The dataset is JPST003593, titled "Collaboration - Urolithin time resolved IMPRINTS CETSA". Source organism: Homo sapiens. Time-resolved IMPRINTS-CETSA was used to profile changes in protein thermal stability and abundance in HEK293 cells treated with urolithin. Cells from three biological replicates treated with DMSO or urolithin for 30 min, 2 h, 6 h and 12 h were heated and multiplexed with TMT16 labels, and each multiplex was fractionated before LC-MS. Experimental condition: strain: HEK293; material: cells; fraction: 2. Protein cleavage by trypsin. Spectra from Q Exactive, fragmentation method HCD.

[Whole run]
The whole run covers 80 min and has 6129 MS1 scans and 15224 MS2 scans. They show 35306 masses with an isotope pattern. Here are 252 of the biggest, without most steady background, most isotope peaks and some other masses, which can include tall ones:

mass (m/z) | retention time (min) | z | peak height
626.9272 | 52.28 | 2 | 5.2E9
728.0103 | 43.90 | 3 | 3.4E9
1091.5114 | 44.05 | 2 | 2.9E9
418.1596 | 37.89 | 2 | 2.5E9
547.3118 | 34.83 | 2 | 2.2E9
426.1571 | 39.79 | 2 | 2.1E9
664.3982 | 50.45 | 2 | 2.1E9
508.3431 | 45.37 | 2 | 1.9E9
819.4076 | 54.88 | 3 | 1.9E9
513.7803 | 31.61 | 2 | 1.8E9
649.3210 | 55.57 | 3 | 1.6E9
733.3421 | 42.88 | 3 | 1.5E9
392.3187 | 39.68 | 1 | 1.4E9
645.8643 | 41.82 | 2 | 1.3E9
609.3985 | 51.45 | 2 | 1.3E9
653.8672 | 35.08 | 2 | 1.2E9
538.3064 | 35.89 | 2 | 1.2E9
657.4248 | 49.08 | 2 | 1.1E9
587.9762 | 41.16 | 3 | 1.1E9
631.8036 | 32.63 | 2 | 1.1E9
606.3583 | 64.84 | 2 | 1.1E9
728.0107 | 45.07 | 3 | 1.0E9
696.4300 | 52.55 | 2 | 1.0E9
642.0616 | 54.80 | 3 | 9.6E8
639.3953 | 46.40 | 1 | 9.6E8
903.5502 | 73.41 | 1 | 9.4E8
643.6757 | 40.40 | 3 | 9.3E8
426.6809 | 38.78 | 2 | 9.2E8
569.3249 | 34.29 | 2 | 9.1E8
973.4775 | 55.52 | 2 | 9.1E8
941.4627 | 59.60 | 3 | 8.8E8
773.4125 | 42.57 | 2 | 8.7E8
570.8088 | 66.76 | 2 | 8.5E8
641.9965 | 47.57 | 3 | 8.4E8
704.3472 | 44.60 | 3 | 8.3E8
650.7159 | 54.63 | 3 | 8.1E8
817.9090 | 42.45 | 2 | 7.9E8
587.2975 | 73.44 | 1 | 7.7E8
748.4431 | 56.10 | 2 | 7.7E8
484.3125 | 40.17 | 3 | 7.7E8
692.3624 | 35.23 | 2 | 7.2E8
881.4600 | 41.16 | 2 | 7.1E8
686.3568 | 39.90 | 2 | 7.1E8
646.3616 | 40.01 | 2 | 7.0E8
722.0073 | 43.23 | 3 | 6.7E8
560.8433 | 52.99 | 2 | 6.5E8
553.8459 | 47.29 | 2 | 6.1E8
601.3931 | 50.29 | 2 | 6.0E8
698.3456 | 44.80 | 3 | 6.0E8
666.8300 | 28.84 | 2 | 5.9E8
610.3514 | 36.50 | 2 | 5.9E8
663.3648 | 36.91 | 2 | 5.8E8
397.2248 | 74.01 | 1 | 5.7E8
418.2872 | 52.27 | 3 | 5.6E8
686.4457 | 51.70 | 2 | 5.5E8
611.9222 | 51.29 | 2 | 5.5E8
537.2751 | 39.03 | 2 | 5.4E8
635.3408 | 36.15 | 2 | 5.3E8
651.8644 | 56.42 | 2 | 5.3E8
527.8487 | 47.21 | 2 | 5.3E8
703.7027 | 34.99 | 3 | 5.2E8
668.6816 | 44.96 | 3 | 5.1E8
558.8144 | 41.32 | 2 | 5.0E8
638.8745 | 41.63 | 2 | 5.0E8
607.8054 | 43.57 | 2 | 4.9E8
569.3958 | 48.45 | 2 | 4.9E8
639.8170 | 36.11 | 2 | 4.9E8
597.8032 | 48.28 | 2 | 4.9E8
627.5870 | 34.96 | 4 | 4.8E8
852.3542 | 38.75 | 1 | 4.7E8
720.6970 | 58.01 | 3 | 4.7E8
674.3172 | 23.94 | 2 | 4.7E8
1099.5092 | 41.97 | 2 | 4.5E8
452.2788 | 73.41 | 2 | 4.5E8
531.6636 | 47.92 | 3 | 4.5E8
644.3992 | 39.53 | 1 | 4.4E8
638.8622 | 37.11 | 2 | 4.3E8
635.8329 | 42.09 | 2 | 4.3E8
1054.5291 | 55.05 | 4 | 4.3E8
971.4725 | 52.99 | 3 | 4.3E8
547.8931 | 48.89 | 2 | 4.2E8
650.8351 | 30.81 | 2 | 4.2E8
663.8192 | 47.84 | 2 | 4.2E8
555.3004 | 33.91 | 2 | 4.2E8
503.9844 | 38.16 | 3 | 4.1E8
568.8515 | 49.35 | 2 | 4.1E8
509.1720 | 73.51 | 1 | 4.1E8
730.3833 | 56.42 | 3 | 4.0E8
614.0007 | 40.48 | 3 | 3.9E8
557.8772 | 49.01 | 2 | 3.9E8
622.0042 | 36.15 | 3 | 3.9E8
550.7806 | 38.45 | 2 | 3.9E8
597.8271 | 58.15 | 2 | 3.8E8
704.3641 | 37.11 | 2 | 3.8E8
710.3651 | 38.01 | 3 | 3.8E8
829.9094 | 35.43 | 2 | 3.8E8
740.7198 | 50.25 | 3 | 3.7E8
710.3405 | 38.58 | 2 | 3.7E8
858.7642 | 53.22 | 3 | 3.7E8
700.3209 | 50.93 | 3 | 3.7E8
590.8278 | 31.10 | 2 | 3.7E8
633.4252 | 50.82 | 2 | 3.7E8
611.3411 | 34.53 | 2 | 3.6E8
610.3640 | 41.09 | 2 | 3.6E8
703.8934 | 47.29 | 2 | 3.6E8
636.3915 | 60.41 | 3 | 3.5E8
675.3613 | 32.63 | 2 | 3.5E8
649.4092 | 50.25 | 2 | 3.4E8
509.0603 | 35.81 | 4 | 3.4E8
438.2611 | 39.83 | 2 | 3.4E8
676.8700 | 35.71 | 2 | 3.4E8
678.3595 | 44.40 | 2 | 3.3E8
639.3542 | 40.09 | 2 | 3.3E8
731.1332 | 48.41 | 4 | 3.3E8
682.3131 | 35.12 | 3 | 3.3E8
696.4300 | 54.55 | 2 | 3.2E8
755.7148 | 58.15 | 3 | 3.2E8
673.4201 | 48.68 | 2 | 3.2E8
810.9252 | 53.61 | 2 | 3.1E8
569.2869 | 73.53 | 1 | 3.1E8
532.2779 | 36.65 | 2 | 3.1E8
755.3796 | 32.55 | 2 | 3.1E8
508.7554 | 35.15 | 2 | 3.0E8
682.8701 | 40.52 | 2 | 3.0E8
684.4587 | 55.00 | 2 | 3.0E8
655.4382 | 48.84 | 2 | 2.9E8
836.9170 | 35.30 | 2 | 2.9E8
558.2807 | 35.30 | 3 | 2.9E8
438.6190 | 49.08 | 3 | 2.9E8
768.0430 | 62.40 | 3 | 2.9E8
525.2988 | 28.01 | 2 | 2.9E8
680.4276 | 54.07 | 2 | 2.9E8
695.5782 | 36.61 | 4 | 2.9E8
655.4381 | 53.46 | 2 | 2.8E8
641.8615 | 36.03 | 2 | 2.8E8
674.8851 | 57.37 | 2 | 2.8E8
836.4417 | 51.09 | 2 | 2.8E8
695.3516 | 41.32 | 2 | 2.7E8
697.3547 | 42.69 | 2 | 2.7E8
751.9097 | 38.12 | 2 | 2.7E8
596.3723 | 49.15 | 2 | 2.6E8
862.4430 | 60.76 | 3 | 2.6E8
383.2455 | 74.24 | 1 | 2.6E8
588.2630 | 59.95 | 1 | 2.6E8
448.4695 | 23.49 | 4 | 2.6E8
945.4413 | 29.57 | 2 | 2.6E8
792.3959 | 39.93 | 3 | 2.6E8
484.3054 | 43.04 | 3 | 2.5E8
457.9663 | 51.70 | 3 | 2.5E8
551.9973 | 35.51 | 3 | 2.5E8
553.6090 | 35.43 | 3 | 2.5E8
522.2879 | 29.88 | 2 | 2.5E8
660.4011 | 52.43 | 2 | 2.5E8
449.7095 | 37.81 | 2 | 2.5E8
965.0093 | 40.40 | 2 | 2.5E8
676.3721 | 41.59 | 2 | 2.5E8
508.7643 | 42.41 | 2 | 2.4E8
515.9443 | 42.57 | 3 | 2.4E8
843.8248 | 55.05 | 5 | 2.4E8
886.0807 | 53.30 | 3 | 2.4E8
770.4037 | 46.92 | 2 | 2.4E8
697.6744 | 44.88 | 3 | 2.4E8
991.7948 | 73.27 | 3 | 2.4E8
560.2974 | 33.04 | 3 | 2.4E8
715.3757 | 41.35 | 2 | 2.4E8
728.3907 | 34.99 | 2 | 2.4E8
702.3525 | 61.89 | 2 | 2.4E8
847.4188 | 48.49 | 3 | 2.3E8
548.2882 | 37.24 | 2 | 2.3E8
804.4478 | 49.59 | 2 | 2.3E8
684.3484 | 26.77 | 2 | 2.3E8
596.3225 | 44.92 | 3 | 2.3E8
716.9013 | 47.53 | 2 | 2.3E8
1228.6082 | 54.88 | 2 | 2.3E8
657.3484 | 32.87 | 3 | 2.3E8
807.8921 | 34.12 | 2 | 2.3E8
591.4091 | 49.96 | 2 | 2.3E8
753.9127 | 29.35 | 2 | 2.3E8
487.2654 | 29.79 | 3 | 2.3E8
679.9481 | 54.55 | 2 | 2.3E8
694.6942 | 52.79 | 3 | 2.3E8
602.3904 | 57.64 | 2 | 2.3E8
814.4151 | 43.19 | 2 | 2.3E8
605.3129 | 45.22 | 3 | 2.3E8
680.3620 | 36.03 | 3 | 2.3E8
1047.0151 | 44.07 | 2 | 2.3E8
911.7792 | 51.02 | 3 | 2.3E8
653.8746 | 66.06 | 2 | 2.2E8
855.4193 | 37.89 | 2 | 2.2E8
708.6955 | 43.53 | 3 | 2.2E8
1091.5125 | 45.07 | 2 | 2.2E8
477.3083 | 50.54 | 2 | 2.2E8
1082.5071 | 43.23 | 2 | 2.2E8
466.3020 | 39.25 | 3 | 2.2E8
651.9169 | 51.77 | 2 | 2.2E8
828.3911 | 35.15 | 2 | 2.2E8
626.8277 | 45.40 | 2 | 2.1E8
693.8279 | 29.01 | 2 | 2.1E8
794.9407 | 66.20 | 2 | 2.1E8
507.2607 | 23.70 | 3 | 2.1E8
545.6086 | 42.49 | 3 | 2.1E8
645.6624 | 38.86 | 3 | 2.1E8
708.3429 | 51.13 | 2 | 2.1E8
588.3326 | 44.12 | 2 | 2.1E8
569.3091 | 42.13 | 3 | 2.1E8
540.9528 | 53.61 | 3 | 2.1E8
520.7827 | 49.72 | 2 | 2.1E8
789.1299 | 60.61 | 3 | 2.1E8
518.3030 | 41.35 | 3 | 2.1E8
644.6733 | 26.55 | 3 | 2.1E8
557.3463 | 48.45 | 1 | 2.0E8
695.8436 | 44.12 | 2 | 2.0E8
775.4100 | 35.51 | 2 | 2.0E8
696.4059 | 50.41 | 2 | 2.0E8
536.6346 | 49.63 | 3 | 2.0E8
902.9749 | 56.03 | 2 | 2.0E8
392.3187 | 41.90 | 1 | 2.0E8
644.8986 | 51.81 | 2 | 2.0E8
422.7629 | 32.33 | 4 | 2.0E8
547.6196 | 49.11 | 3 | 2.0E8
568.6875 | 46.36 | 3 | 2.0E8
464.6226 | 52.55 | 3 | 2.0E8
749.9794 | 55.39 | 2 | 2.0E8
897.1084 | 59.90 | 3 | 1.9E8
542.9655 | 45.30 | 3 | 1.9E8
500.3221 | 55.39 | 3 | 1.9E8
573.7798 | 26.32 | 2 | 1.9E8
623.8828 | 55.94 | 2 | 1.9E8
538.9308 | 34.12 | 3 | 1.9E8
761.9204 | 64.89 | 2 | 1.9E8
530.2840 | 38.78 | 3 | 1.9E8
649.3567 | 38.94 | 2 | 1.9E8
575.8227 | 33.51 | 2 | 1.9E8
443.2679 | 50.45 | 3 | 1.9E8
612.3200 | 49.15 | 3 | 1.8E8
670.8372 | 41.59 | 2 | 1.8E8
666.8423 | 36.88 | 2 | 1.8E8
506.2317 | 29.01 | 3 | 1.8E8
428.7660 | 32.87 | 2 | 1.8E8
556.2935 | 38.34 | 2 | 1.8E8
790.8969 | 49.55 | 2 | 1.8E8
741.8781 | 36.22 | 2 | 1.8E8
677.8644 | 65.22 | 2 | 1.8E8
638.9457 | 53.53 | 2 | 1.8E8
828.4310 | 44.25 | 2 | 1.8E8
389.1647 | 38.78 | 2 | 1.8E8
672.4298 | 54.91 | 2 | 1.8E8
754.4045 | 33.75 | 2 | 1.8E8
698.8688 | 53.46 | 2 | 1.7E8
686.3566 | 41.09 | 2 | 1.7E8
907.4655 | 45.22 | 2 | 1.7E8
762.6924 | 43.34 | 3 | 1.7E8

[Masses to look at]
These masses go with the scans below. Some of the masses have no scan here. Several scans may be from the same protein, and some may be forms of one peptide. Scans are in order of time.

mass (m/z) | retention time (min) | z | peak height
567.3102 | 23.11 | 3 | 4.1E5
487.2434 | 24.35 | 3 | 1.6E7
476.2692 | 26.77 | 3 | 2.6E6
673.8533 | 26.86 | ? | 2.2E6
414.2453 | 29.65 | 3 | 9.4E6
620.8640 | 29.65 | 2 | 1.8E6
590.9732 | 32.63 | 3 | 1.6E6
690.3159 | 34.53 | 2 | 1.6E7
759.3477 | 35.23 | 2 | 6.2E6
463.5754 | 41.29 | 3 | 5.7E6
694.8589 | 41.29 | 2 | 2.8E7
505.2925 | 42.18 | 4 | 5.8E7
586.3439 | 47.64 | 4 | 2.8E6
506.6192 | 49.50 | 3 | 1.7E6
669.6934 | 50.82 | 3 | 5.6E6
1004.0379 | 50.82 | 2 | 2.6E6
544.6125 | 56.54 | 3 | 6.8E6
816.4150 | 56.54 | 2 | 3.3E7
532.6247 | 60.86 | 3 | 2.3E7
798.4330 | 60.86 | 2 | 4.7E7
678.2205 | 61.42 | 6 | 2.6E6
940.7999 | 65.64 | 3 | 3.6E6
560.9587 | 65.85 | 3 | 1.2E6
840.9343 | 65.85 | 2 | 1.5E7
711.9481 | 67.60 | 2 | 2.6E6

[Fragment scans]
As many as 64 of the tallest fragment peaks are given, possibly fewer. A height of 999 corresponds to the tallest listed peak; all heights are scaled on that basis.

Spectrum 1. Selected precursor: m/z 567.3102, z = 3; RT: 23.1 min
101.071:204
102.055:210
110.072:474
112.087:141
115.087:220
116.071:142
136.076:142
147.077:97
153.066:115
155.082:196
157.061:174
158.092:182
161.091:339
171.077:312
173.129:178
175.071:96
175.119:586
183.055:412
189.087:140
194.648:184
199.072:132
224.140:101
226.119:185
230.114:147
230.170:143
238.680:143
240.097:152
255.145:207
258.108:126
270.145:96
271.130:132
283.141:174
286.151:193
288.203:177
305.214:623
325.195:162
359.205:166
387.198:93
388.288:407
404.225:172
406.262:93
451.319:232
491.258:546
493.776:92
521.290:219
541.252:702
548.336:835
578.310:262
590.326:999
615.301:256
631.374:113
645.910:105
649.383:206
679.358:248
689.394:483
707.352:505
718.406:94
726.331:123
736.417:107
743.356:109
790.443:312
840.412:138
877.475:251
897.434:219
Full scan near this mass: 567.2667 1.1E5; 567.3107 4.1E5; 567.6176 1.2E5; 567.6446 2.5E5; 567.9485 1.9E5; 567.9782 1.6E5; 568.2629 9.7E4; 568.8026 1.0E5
Ion assignments: y1 at 175.119, y3 at 404.225, y4 at 491.258, y5 at 590.326, y6 at 689.394, y7 at 790.443, y8 at 877.475, b2 at 548.336, b3 at 649.383, b3²⁺ at 325.195, b4 at 736.417, y1-NH3 at 158.092, y2-NH3 at 286.151, y3-NH3 at 387.198, b3-H2O at 631.374, b4-H2O at 718.406, Imm-Q at 101.071, Imm-R-NH3 at 112.087, cleaved tag at 305.214
Possible peptides: {"K[TMTpro]DTSSSTVVSTQR": 0.70, "[TMTpro]-KDTSSSTVVSTQR": 0.30}
The doubt is over which residue is modified.

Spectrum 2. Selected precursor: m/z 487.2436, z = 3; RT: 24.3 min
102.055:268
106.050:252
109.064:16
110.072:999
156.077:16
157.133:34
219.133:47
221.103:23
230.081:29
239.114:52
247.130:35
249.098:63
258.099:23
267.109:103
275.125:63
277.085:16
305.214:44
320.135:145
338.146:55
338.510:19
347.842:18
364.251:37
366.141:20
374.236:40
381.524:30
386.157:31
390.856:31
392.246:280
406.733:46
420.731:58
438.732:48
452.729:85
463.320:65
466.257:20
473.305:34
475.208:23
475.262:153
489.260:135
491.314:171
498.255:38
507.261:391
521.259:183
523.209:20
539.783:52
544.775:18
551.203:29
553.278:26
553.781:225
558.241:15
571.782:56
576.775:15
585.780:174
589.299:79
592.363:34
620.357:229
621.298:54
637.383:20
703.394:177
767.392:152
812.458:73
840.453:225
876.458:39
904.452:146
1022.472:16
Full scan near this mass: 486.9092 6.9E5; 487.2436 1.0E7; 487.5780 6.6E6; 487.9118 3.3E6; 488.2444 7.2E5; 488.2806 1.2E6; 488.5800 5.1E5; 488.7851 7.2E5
Ion assignments: y1 at 106.050, y2 at 219.133, b1 at 392.246, b2 at 491.314, b3 at 620.357, b4 at 767.392, b5 at 904.452, b5²⁺ at 452.729, b6²⁺ at 521.259, b7²⁺ at 585.780, b8²⁺ at 621.298, b2-H2O at 473.305, b4-CH4SO at 703.394, b5-CH4SO at 840.453, b7-H2O²⁺ at 576.775, a1 at 364.251, a2 at 463.320, a3 at 592.363, a5 at 876.458, internal-HE-CO at 239.114, internal-HH-CO at 247.130, internal-HE-H2O at 249.098, internal-HE at 267.109, internal-HH at 275.125, internal-EM[Oxidation] at 277.085, internal-HEA-H2O at 320.135, internal-HEA at 338.146, internal-HHEA at 475.208, internal-EM[Oxidation]HH at 551.203, Imm-E at 102.055, Imm-H at 110.072, cleaved tag at 305.214
Possible peptides: {"[TMTpro]-SVEM[Oxidation]HHEALS": 0.99}

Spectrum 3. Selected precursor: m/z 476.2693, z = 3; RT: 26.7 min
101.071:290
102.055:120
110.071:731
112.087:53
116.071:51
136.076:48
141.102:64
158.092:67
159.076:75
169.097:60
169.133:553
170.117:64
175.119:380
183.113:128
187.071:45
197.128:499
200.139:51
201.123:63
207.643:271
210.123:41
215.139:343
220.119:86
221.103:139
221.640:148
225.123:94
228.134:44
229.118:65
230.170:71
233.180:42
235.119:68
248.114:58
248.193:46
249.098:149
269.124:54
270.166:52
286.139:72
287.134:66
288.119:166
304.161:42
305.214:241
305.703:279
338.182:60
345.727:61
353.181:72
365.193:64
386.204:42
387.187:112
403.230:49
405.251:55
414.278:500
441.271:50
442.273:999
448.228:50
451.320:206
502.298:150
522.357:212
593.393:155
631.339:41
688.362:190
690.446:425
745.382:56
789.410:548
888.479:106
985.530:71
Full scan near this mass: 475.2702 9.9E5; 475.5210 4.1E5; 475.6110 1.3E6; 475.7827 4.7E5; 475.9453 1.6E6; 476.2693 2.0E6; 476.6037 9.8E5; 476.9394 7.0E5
Ion assignments: y1 at 175.119, y2 at 304.161, y3 at 403.230, y4 at 502.298, y5 at 631.339, y6 at 688.362, y7 at 789.410, y8 at 888.479, y9 at 985.530, b1 at 442.273, b1²⁺ at 221.640, b2²⁺ at 270.166, y1-NH3 at 158.092, y2-NH3 at 287.134, y3-NH3 at 386.204, a1 at 414.278, internal-TG at 159.076, internal-PV-CO at 169.133, internal-VT-H2O at 183.113, internal-GE at 187.071, internal-PV at 197.128, internal-VT at 201.123, internal-EV at 229.118, internal-GEV at 286.139, internal-TGE at 288.119, internal-VTGE at 387.187, Imm-E at 102.055, Imm-H at 110.071, Imm-R-NH3 at 112.087, cleaved tag at 305.214
Possible peptides: {"[TMTpro]-HPVTGEVVER": 0.99}

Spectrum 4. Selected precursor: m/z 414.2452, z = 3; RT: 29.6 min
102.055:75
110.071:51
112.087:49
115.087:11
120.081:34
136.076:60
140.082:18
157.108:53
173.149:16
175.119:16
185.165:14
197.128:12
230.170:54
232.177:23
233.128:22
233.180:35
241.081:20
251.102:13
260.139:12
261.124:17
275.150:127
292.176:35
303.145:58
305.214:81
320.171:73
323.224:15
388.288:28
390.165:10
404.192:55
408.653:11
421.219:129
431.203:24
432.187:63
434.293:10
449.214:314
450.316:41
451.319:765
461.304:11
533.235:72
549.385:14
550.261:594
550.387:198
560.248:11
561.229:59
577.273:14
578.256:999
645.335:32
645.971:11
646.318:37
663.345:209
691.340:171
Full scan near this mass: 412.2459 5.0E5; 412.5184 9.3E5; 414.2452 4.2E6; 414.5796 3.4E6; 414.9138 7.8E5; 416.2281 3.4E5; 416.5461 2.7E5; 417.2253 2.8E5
Ion assignments: y1 at 451.319, y2 at 550.387, b2 at 320.171, b3 at 449.214, b4 at 578.256, b5 at 691.340, y1-NH3 at 434.293, b2-NH3 at 303.145, b3-H2O at 431.203, b3-NH3 at 432.187, b4-H2O at 560.248, b4-NH3 at 561.229, a2 at 292.176, a3 at 421.219, a4 at 550.261, a5 at 663.345, Imm-E at 102.055, Imm-R-NH3 at 112.087, Imm-Y at 136.076, cleaved tag at 305.214
Possible peptides: {"RYEEIVK[TMTpro]": 0.99}

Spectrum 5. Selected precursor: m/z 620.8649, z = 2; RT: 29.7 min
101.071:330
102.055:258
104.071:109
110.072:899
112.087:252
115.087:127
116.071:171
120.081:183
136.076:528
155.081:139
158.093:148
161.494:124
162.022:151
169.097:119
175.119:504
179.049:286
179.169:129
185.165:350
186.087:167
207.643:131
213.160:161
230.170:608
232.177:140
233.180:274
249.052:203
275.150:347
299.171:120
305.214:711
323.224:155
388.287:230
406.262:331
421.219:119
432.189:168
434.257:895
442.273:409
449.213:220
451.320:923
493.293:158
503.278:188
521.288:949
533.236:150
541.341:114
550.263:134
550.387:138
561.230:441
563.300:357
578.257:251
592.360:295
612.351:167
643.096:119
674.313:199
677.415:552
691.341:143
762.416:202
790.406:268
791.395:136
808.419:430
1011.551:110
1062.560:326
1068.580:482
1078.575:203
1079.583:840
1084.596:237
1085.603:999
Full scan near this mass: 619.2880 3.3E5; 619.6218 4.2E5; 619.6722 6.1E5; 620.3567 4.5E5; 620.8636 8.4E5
The same neutral mass as scan 4, in a different charge state and at about the same time. Recurring here: that scan's b3, b4, b5, y1 and y2.
Ion assignments: y1 at 451.320, y2 at 550.387, b3 at 449.213, b4 at 578.257, b5 at 691.341, b6 at 790.406, b3-NH3 at 432.189, b4-NH3 at 561.230, b5-NH3 at 674.313, a3 at 421.219, a4 at 550.263, a6 at 762.416, precursor-NH3²⁺ at 612.351, Imm-E at 102.055, Imm-R-NH3 at 112.087, Imm-Y at 136.076, cleaved tag at 305.214
Possible peptides: {"RYEEIVK[TMTpro]": 0.95}

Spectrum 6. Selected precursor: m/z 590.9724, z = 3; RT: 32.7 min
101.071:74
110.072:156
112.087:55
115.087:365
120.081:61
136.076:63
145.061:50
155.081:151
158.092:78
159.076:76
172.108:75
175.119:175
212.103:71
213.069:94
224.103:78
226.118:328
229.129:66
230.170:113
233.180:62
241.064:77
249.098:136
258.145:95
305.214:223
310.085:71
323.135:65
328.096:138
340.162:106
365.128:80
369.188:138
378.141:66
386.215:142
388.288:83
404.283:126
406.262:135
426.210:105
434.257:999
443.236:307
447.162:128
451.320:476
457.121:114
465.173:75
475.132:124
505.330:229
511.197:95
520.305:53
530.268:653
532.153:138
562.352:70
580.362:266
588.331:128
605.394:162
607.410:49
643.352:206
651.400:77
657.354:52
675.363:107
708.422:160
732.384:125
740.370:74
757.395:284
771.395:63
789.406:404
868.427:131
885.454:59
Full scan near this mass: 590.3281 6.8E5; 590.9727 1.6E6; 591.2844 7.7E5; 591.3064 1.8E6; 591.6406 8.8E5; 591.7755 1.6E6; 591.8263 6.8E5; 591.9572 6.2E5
Ion assignments: y1 at 175.119, y4 at 386.215, y5 at 443.236, y6 at 530.268, y7 at 643.352, y8 at 757.395, y9 at 885.454, b1 at 434.257, b3 at 588.331, b4 at 675.363, b5 at 732.384, b6 at 789.406, y1-NH3 at 158.092, y4-NH3 at 369.188, y5-NH3 at 426.210, y8-NH3 at 740.370, y9-NH3 at 868.427, b4-H2O at 657.354, b6-H2O at 771.395, a1 at 406.262, internal-GS at 145.061, internal-PG at 155.081, internal-GGP at 212.103, internal-PQ at 226.118, internal-LSG at 258.145, internal-PQN at 340.162, Imm-Q at 101.071, Imm-R-NH3 at 112.087, cleaved tag at 305.214
Possible peptides: {"[TMTpro]-EPGSGGPQNLSGPGGR": 0.99}

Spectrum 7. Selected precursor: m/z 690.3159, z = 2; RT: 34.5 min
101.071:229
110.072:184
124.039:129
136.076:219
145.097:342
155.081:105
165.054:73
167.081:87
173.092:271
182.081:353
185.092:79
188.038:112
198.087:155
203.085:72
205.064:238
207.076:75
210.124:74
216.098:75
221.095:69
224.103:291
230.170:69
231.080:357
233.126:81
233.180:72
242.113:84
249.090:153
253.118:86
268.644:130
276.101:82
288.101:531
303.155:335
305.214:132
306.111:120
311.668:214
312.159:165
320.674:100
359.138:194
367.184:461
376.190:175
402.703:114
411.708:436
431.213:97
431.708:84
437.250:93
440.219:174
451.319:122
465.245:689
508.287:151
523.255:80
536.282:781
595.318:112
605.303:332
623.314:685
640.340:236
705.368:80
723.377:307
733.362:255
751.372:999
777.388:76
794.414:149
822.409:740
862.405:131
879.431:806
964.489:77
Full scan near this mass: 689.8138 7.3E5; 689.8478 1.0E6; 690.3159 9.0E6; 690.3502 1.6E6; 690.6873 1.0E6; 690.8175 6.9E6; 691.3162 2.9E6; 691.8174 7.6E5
Ion assignments: y1 at 182.081, y2 at 253.118, b1 at 465.245, b2 at 536.282, b3 at 623.314, b4 at 751.372, b3-H2O at 605.303, b4-H2O at 733.362, a1 at 437.250, a2 at 508.287, a3 at 595.318, a4 at 723.377, internal-SGM at 276.101, Imm-Q at 101.071, Imm-Y at 136.076, cleaved tag at 305.214
Possible peptides: {"[TMTpro]-C[Carbamidomethyl]ASQSGMTAY": 0.99}

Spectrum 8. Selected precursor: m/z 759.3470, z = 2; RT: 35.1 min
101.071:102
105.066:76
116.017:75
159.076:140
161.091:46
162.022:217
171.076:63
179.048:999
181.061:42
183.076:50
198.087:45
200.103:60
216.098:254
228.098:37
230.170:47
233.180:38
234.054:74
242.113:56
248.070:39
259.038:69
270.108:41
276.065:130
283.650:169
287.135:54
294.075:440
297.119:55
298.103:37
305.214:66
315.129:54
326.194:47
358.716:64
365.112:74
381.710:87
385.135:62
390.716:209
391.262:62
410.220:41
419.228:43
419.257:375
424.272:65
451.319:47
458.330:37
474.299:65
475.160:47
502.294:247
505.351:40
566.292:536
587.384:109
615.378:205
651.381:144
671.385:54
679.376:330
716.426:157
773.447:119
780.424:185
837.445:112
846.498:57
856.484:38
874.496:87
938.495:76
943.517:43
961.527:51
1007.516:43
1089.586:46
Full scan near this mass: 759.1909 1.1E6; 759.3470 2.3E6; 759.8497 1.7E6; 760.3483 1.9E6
Ion assignments: y1 at 179.048, y2 at 294.075, y3 at 365.112, b1 at 419.257, b2 at 566.292, b3 at 679.376, b4 at 780.424, b5 at 837.445, b6 at 938.495, y2-H2O at 276.065, y4-H2O at 475.160, b2-CH4SO at 502.294, b3-CH4SO at 615.378, b4-CH4SO at 716.426, b5-CH4SO at 773.447, b6-CH4SO at 874.496, b7-CH4SO at 961.527, b7-H2O at 1007.516, b8-CH4SO at 1089.586, a1 at 391.262, a3 at 651.381, internal-TG at 159.076, internal-SQ-H2O at 198.087, internal-QA at 200.103, internal-SQ at 216.098, internal-SQA at 287.135, internal-QAD at 315.129, Imm-Q at 101.071, cleaved tag at 305.214
Possible peptides: {"[TMTpro]-NM[Oxidation]ITGTSQADC[Carbamidomethyl]": 0.99}

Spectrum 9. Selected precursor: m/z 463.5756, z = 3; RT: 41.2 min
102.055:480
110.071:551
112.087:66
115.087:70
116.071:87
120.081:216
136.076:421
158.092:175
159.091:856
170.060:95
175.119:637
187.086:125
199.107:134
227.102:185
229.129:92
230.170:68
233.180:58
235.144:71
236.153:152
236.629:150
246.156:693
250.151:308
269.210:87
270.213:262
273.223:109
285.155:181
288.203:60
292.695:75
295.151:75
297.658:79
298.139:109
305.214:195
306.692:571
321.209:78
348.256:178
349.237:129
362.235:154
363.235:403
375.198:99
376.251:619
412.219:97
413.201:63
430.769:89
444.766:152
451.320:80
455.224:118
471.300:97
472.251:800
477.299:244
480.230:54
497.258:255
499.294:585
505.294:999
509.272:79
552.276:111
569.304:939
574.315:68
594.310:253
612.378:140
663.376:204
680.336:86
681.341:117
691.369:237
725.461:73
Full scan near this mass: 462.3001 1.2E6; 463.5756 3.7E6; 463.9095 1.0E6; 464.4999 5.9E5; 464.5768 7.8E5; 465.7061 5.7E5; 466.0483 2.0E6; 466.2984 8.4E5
Ion assignments: y1 at 175.119, y2 at 246.156, y3 at 375.198, y4 at 472.251, y4²⁺ at 236.629, y5 at 569.304, y5²⁺ at 285.155, b1 at 376.251, b2 at 505.294, b3 at 691.369, y1-NH3 at 158.092, y2-NH3 at 229.129, y4-NH3 at 455.224, y5-NH3 at 552.276, y6-H2O at 680.336, a1 at 348.256, a2 at 477.299, a3 at 663.376, internal-EP-CO at 199.107, internal-EP at 227.102, internal-PEA at 298.139, Imm-E at 102.055, Imm-R-NH3 at 112.087, Imm-W at 159.091, cleaved tag at 305.214
Possible peptides: {"[TMTpro]-AEWEPPEAR": 0.99}

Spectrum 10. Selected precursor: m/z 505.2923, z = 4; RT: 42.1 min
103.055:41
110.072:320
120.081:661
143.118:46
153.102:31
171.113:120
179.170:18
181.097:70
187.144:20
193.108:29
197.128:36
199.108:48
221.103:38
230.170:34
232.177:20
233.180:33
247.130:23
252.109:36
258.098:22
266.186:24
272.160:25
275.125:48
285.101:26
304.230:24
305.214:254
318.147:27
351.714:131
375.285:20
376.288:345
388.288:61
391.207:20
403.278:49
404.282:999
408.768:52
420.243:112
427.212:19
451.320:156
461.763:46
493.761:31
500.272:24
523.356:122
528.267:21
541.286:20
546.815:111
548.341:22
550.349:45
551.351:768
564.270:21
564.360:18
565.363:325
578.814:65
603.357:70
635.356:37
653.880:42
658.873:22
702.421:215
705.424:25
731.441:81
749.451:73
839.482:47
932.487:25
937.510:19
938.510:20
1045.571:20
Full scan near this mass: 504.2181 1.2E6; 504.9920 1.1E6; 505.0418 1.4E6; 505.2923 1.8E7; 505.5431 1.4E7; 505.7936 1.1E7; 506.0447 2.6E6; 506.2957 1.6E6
Ion assignments: y1 at 451.320, y2 at 565.363, y3 at 702.421, y3²⁺ at 351.714, y4 at 839.482, y4²⁺ at 420.243, y5²⁺ at 493.761, y7²⁺ at 578.814, y8²⁺ at 635.356, b1 at 404.282, b2 at 551.351, b4 at 749.451, b9²⁺ at 658.873, y2-NH3 at 548.341, y5-CH4SO²⁺ at 461.763, y7-CH4SO²⁺ at 546.815, y8-CH4SO²⁺ at 603.357, b4-H2O at 731.441, a1 at 376.288, a2 at 523.356, internal-LG-CO at 143.118, internal-LG at 171.113, internal-PT-H2O at 181.097, internal-PT at 199.108, internal-HH-CO at 247.130, internal-HN at 252.109, internal-TLG at 272.160, internal-HH at 275.125, internal-M[Oxidation]H at 285.101, internal-GIM[Oxidation] at 318.147, Imm-H at 110.072, Imm-F at 120.081, cleaved tag at 305.214
Possible peptides: {"[TMTpro]-VFPTLGIM[Oxidation]HHNK[TMTpro]": 0.99}

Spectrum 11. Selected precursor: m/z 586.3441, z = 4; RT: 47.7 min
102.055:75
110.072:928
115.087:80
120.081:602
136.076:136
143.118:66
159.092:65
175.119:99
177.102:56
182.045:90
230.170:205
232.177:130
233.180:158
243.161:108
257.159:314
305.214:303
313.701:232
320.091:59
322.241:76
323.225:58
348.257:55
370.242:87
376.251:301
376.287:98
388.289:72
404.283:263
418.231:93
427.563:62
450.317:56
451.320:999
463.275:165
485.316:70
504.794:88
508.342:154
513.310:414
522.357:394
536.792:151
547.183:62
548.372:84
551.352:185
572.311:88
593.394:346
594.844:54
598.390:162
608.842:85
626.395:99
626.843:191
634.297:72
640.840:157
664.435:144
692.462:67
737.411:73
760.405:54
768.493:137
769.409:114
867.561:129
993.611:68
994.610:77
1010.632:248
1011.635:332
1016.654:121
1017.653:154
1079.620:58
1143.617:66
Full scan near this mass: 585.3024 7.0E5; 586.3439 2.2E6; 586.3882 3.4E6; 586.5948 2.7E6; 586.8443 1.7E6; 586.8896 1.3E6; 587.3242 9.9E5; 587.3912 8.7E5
Ion assignments: y1 at 451.320, y2 at 522.357, y3 at 593.394, y4 at 692.462, b1 at 376.251, b2 at 513.310, b2²⁺ at 257.159, b3 at 626.395, b3²⁺ at 313.701, b4²⁺ at 370.242, b6²⁺ at 463.275, b7²⁺ at 536.792, b8 at 1143.617, b8²⁺ at 572.311, b9²⁺ at 640.840, b9³⁺ at 427.563, b12²⁺ at 769.409, b8-CH4SO at 1079.620, b12-H2O²⁺ at 760.405, a1 at 348.257, a2 at 485.316, Imm-H at 110.072, cleaved tag at 305.214
Possible peptides: {"[TMTpro]-AHLLADM[Oxidation]AHISGLVAAK[TMTpro]": 0.99}

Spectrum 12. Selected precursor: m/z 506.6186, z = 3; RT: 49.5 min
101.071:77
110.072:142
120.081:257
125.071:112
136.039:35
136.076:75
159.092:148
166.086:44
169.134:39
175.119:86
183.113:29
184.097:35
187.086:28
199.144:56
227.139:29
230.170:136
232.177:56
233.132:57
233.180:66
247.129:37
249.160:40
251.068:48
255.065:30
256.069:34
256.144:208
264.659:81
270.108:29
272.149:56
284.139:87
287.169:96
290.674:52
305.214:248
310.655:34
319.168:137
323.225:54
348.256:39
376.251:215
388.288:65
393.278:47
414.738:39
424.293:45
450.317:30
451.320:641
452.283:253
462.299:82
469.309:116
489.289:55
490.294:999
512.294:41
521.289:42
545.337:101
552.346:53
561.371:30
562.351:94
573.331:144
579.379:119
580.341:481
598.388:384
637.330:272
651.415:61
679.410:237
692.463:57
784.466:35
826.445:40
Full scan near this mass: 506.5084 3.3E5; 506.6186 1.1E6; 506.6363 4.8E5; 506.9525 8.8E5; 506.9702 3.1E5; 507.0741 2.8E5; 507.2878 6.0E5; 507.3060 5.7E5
Ion assignments: y1 at 451.320, y2 at 598.388, y3 at 784.466, b1 at 376.251, b2 at 490.294, b3 at 637.330, b3-CH4SO at 573.331, a1 at 348.256, a2 at 462.299, internal-PW-CO at 256.144, internal-PW at 284.139, Imm-F at 120.081, Imm-W at 159.092, cleaved tag at 305.214
Possible peptides: {"[TMTpro]-ANM[Oxidation]PWFK[TMTpro]": 0.99}

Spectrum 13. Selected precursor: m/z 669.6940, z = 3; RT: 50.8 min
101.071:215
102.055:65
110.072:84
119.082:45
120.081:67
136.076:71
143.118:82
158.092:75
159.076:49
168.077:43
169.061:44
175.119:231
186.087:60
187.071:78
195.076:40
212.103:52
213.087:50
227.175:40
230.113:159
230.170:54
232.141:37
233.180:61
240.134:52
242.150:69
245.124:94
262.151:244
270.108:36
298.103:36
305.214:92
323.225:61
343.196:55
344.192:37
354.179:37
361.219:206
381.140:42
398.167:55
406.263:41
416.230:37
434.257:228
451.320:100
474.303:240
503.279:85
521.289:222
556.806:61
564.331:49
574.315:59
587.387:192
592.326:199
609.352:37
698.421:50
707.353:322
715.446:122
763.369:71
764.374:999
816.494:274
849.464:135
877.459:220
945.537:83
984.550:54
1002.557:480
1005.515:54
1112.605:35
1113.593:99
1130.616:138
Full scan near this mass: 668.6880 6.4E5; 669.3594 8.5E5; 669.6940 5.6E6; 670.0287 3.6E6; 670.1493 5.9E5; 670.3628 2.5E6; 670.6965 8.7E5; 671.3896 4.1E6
Ion assignments: y1 at 175.119, y2 at 262.151, y3 at 361.219, y4 at 474.303, y5 at 587.387, y6 at 715.446, y7 at 816.494, y8 at 945.537, y9 at 1002.557, y10 at 1130.616, b1 at 434.257, b2 at 521.289, b3 at 592.326, b4 at 707.353, b5 at 764.374, b6 at 877.459, b7 at 1005.515, y1-NH3 at 158.092, y2-NH3 at 245.124, y3-NH3 at 344.192, y6-NH3 at 698.421, y9-H2O at 984.550, y10-H2O at 1112.605, y10-NH3 at 1113.593, y10-H2O²⁺ at 556.806, b2-H2O at 503.279, b3-H2O at 574.315, a1 at 406.263, a3 at 564.331, a6 at 849.464, internal-SA at 159.076, internal-QG at 186.087, internal-AD at 187.071, internal-TQ-H2O at 212.103, internal-LL at 227.175, internal-TQ at 230.113, internal-LQ at 242.150, internal-TQL at 343.196, Imm-Q at 101.071, Imm-E at 102.055, cleaved tag at 305.214
Possible peptides: {"[TMTpro]-ESADGLQGETQLLVSR": 0.99}

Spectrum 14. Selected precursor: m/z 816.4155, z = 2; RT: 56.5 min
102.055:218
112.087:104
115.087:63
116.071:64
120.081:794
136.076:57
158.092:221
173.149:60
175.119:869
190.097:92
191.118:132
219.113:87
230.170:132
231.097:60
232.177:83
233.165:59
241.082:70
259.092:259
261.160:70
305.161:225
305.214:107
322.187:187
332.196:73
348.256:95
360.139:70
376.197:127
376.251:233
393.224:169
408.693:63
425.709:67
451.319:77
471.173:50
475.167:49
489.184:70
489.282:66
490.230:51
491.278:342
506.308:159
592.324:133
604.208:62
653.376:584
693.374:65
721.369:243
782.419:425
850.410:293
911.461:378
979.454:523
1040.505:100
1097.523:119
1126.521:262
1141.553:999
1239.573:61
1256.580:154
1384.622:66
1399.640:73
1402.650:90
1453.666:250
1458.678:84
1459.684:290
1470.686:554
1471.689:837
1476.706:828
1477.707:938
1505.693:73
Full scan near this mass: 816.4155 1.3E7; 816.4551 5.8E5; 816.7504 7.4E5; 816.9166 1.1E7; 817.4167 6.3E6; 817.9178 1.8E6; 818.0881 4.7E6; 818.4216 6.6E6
Ion assignments: y1 at 175.119, y2 at 322.187, y3 at 393.224, y4 at 506.308, y5 at 653.376, y6 at 782.419, y7 at 911.461, y8 at 1040.505, y9 at 1141.553, y10 at 1256.580, b1 at 376.251, b2 at 491.278, b3 at 592.324, b4 at 721.369, b5 at 850.410, b6 at 979.454, b7 at 1126.521, y1-NH3 at 158.092, y2-NH3 at 305.161, y3-NH3 at 376.197, y4-NH3 at 489.282, a1 at 348.256, a4 at 693.374, internal-AF-CO at 191.118, internal-AF at 219.113, internal-TE at 231.097, internal-FL-CO at 233.165, internal-EE-H2O at 241.082, internal-EE at 259.092, internal-FL at 261.160, internal-FLA at 332.196, internal-TEE at 360.139, internal-DTEE at 475.167, internal-TEEE at 489.184, Imm-E at 102.055, Imm-R-NH3 at 112.087, Imm-F at 120.081, cleaved tag at 305.214
Possible peptides: {"[TMTpro]-ADTEEEFLAFR": 0.99}

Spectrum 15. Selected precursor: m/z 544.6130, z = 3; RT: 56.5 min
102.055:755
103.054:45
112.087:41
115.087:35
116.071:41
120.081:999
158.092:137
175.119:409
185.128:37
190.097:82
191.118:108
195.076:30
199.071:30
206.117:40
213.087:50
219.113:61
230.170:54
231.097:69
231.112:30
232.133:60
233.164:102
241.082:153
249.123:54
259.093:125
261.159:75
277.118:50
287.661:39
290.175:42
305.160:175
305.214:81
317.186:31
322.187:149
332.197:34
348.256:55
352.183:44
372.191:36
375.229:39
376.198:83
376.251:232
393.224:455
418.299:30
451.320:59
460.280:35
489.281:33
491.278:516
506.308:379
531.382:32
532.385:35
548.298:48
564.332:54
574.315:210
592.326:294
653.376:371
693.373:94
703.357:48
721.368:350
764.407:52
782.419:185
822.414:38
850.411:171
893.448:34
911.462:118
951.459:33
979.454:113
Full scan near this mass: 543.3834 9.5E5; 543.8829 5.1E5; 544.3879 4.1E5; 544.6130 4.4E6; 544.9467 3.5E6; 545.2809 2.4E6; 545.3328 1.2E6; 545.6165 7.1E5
The same neutral mass as scan 14, in a different charge state and at about the same time. Shared peaks include scan 14's b6, y1, y2, y3, y4, y5, y6 and y7.
Ion assignments: y1 at 175.119, y2 at 322.187, y3 at 393.224, y4 at 506.308, y5 at 653.376, y6 at 782.419, y7 at 911.462, b1 at 376.251, b2 at 491.278, b3 at 592.326, b4 at 721.368, b5 at 850.411, b6 at 979.454, y1-NH3 at 158.092, y2-NH3 at 305.160, y3-NH3 at 376.198, y4-NH3 at 489.281, y6-H2O at 764.407, y7-H2O at 893.448, b3-H2O at 574.315, b4-H2O at 703.357, a1 at 348.256, a3 at 564.332, a4 at 693.373, a5 at 822.414, a6 at 951.459, internal-LA at 185.128, internal-AF-CO at 191.118, internal-TE-H2O at 213.087, internal-AF at 219.113, internal-TE at 231.097, internal-FL-CO at 233.164, internal-EE-H2O at 241.082, internal-EF-CO at 249.123, internal-EE at 259.093, internal-FL at 261.159, internal-EF at 277.118, internal-FLA at 332.197, Imm-E at 102.055, Imm-R-NH3 at 112.087, Imm-F at 120.081, cleaved tag at 305.214
Possible peptides: {"[TMTpro]-ADTEEEFLAFR": 0.99}

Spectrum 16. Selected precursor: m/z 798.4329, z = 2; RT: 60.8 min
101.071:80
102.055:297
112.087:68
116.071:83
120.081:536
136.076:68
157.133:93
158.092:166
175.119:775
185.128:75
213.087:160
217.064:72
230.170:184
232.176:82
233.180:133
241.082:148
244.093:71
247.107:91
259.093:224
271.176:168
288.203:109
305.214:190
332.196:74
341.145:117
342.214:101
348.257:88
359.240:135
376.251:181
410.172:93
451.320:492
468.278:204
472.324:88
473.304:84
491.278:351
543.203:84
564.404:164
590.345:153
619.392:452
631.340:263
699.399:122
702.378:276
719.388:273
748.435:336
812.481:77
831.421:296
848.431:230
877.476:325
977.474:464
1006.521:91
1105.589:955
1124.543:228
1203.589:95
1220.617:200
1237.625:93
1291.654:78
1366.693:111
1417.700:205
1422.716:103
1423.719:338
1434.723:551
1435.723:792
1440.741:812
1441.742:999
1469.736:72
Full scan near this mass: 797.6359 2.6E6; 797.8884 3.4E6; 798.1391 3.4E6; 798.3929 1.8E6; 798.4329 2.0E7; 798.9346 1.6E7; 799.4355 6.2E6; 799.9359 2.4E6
Ion assignments: y1 at 175.119, y2 at 288.203, y3 at 359.240, y4 at 472.324, y5 at 619.392, y6 at 748.435, y7 at 877.476, y8 at 1006.521, y9 at 1105.589, y10 at 1220.617, b1 at 376.251, b2 at 491.278, b3 at 590.345, b4 at 719.388, b5 at 848.431, b6 at 977.474, b7 at 1124.543, b8 at 1237.625, y1-NH3 at 158.092, y2-NH3 at 271.176, y3-NH3 at 342.214, y10-NH3 at 1203.589, a1 at 348.257, internal-LA-CO at 157.133, internal-LA at 185.128, internal-EE-H2O at 241.082, internal-EE at 259.093, internal-FLA at 332.196, Imm-E at 102.055, Imm-R-NH3 at 112.087, Imm-F at 120.081, cleaved tag at 305.214
Possible peptides: {"[TMTpro]-ADVEEEFLALR": 0.99}

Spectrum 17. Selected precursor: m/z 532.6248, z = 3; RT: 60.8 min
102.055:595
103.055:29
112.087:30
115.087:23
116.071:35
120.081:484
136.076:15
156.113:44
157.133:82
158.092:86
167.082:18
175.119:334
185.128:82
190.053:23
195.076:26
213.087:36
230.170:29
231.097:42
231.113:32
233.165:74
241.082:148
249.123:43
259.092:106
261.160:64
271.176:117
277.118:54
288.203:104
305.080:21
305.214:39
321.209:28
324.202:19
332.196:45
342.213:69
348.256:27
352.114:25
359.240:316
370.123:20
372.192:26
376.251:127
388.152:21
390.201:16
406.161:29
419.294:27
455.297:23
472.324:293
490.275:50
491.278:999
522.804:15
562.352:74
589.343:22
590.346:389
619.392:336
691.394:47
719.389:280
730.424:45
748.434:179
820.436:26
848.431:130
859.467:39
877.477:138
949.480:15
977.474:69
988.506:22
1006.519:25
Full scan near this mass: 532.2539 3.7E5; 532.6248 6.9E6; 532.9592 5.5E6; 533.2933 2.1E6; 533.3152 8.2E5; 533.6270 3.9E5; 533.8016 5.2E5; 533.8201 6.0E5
Same neutral mass as scan 16, at another charge and at about the same time. The peaks in common include that scan's y1, y2, y3, y4, y5, y6, y7 and y8.
Ion assignments: y1 at 175.119, y2 at 288.203, y3 at 359.240, y4 at 472.324, y5 at 619.392, y6 at 748.434, y7 at 877.477, y8 at 1006.519, b1 at 376.251, b2 at 491.278, b3 at 590.346, b4 at 719.389, b5 at 848.431, b6 at 977.474, y1-NH3 at 158.092, y2-NH3 at 271.176, y3-NH3 at 342.213, y4-NH3 at 455.297, y6-H2O at 730.424, y7-H2O at 859.467, y8-H2O at 988.506, a1 at 348.256, a3 at 562.352, a4 at 691.394, a5 at 820.436, a6 at 949.480, internal-LA-CO at 157.133, internal-LA at 185.128, internal-EE-CO at 231.097, internal-FL-CO at 233.165, internal-EE-H2O at 241.082, internal-EF-CO at 249.123, internal-EE at 259.092, internal-FL at 261.160, internal-EF at 277.118, internal-FLA at 332.196, internal-EFL-H2O at 372.192, internal-EEF-H2O at 388.152, internal-EFL at 390.201, internal-EEF at 406.161, Imm-E at 102.055, Imm-R-NH3 at 112.087, Imm-F at 120.081, cleaved tag at 305.214
Possible peptides: {"[TMTpro]-ADVEEEFLALR": 0.99}

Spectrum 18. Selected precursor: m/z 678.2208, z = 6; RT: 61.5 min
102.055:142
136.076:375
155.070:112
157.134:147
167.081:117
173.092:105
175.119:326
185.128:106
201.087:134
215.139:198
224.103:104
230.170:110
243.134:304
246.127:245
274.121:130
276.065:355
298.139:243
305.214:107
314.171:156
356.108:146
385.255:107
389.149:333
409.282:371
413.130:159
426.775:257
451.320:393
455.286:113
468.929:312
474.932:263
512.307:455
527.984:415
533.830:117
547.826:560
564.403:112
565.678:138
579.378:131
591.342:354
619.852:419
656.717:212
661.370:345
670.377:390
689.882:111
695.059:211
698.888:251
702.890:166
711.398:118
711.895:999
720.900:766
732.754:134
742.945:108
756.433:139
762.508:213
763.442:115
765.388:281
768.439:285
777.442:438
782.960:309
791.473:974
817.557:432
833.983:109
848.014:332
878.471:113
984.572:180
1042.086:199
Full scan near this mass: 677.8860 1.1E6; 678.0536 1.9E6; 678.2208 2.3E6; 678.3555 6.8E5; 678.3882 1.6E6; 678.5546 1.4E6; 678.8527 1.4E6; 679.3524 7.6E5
Ion assignments: y1 at 175.119, y3 at 385.255, y4 at 817.557, y4²⁺ at 409.282, y10²⁺ at 742.945, y11²⁺ at 791.473, y11³⁺ at 527.984, y12²⁺ at 848.014, y12³⁺ at 565.678, y14²⁺ at 984.572, y14³⁺ at 656.717, y15²⁺ at 1042.086, y15³⁺ at 695.059, y16³⁺ at 732.754, y17³⁺ at 756.433, b2²⁺ at 426.775, b3²⁺ at 455.286, b4²⁺ at 512.307, b5²⁺ at 547.826, b6²⁺ at 591.342, b7²⁺ at 619.852, b8²⁺ at 670.377, b9²⁺ at 720.900, b10²⁺ at 777.442, b11²⁺ at 833.983, y11-NH3²⁺ at 782.960, b8-H2O²⁺ at 661.370, b9-H2O²⁺ at 711.895, b10-H2O²⁺ at 768.439, internal-AL-CO at 157.134, internal-EA-CO at 173.092, internal-AL at 185.128, internal-EA at 201.087, internal-TL at 215.139, internal-LE at 243.134, internal-C[Carbamidomethyl]I-CO at 246.127, internal-C[Carbamidomethyl]I at 274.121, internal-DC[Carbamidomethyl] at 276.065, internal-LEA at 314.171, internal-LDC[Carbamidomethyl] at 389.149, Imm-E at 102.055, cleaved tag at 305.214
Possible peptides: {"[TMTpro]-K[TMTpro]DGNASGTTLLEALDC[Carbamidomethyl]ILPPTRPTDK[TMTpro]PLR at M+2": 0.99}

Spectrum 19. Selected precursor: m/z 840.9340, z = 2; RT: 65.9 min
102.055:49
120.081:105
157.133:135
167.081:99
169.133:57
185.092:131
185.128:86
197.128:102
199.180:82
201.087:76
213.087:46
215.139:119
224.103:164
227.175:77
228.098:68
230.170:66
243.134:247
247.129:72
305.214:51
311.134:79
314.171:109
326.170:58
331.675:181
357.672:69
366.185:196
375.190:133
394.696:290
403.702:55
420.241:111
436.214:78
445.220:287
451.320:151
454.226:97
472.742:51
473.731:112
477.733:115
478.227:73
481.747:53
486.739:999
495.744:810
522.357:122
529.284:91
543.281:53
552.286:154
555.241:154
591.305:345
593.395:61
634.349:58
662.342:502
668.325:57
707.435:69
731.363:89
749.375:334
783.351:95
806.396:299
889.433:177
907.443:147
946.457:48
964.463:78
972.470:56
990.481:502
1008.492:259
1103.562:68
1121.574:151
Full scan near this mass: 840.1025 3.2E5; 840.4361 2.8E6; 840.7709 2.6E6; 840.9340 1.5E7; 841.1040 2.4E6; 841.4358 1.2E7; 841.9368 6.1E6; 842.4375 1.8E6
Ion assignments: y2 at 247.129, b1 at 420.241, b3 at 591.305, b4 at 662.342, b5 at 749.375, b6 at 806.396, b7 at 907.443, b8 at 1008.492, b9 at 1121.574, b5-H2O at 731.363, b7-H2O at 889.433, b8-H2O at 990.481, b9-H2O at 1103.562, a4 at 634.349, internal-LEA at 314.171, Imm-E at 102.055, cleaved tag at 305.214
Possible peptides: {"[TMTpro]-DGNASGTTLLEALD": 0.99}

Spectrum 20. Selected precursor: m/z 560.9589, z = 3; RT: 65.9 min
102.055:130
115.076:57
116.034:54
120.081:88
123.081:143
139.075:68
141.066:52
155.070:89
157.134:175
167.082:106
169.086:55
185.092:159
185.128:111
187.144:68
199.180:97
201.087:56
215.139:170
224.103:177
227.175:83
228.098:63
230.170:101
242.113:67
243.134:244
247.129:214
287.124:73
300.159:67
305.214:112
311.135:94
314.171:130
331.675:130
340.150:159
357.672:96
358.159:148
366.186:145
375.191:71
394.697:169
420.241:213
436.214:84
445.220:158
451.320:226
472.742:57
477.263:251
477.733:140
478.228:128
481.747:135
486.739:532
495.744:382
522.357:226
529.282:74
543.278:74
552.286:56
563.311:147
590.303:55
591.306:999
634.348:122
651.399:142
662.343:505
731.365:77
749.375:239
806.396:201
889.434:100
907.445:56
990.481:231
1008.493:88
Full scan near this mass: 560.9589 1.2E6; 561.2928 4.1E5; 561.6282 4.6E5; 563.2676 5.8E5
The same neutral mass as scan 19, in a different charge state and at about the same time. Shared peaks include scan 19's b1, b3, b4, b5, b6, b7, b8 and y2.
Ion assignments: y2 at 247.129, b1 at 420.241, b2 at 477.263, b3 at 591.306, b4 at 662.343, b5 at 749.375, b6 at 806.396, b7 at 907.445, b8 at 1008.493, y1-H2O at 116.034, y3-H2O at 300.159, b5-H2O at 731.365, b7-H2O at 889.434, b8-H2O at 990.481, a3 at 563.311, a4 at 634.348, internal-LEA at 314.171, Imm-E at 102.055, cleaved tag at 305.214
Possible peptides: {"[TMTpro]-DGNASGTTLLEALD": 0.99}

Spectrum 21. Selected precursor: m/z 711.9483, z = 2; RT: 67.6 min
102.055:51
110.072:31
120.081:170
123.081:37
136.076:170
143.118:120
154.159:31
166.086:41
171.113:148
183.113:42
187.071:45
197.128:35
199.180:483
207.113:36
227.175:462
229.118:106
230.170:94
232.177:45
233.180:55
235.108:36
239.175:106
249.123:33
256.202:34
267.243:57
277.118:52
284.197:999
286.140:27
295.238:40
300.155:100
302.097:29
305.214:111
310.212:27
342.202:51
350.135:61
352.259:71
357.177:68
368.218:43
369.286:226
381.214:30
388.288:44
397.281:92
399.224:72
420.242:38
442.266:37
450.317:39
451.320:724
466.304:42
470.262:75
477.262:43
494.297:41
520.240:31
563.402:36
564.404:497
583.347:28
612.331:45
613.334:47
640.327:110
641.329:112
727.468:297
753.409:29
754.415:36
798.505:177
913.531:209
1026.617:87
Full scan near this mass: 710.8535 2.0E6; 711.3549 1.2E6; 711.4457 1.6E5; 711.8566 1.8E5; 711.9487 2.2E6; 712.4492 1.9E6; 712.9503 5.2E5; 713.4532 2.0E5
Ion assignments: y1 at 451.320, y2 at 564.404, y3 at 727.468, y4 at 798.505, y5 at 913.531, y6 at 1026.617, b2 at 227.175, b3 at 284.197, b4 at 397.281, a2 at 199.180, a3 at 256.202, a4 at 369.286, internal-LG-CO at 143.118, internal-LG at 171.113, internal-DA at 187.071, internal-AY-CO at 207.113, internal-LD at 229.118, internal-AY at 235.108, internal-LDA at 300.155, internal-LLD at 342.202, internal-DAY at 350.135, internal-GLLD at 399.224, Imm-Y at 136.076, cleaved tag at 305.214
Possible peptides: {"ILGLLDAYLK[TMTpro]": 0.99}

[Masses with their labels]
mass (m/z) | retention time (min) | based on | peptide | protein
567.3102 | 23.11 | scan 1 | K[TMTpro]DTSSSTVVSTQR (site uncertain) | TIA1
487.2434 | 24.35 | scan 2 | [TMTpro]-SVEM[Oxidation]HHEALS | EEF1A1 (or a close relative)
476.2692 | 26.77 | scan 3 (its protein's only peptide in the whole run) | [TMTpro]-HPVTGEVVER | C6orf132 (rests on one peptide)
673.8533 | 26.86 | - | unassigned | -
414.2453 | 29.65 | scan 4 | RYEEIVK[TMTpro] | EEF1A1 (or a close relative)
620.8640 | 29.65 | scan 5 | RYEEIVK[TMTpro] | EEF1A1 (or a close relative)
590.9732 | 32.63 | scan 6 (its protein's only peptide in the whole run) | [TMTpro]-EPGSGGPQNLSGPGGR | SMG9 (rests on one peptide)
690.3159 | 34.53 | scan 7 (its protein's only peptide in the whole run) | [TMTpro]-C[Carbamidomethyl]ASQSGMTAY | CNN2 (rests on one peptide)
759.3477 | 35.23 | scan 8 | [TMTpro]-NM[Oxidation]ITGTSQADC[Carbamidomethyl] | EEF1A1 (or a close relative)
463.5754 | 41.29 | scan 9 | [TMTpro]-AEWEPPEAR | PM20D2
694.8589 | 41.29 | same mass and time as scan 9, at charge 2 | [TMTpro]-AEWEPPEAR | PM20D2
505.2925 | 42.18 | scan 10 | [TMTpro]-VFPTLGIM[Oxidation]HHNK[TMTpro] | EEF1G
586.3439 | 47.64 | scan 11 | [TMTpro]-AHLLADM[Oxidation]AHISGLVAAK[TMTpro] | SHMT2
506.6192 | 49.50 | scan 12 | [TMTpro]-ANM[Oxidation]PWFK[TMTpro] | EEF1A1 (or a close relative)
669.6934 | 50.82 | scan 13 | [TMTpro]-ESADGLQGETQLLVSR | MKI67
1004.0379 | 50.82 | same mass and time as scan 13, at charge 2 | [TMTpro]-ESADGLQGETQLLVSR | MKI67
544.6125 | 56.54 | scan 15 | [TMTpro]-ADTEEEFLAFR | MKI67
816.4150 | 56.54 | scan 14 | [TMTpro]-ADTEEEFLAFR | MKI67
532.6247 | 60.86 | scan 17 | [TMTpro]-ADVEEEFLALR | MKI67
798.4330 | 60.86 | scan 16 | [TMTpro]-ADVEEEFLALR | MKI67
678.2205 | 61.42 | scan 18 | [TMTpro]-K[TMTpro]DGNASGTTLLEALDC[Carbamidomethyl]ILPPTRPTDK[TMTpro]PLR at M+2 | EEF1A1 (or a close relative)
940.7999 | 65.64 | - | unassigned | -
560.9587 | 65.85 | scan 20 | [TMTpro]-DGNASGTTLLEALD | EEF1A1 (or a close relative)
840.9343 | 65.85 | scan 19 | [TMTpro]-DGNASGTTLLEALD | EEF1A1 (or a close relative)
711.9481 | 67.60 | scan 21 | ILGLLDAYLK[TMTpro] | EEF1G

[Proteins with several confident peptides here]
- Scans 2, 4, 5, 8, 12, 18, 19 and 20: 6 peptides of Elongation factor 1-alpha 1 (EEF1A1, P68104). These scans cover residues 101-111, 166-172, 206-212, 219-247 and 291-300 of its 462 residues. Each could also come from a close relative.
- Scans 10 and 21: 2 peptides of Elongation factor 1-gamma (EEF1G, P26641). These scans cover residues 114-125 and 138-147 of its 437 residues.
- Scans 13, 14, 15, 16 and 17: 3 peptides of Proliferation marker protein Ki-67 (MKI67, P46013). These scans cover residues 275-290, 1154-1164 and 1762-1772 of its 3256 residues.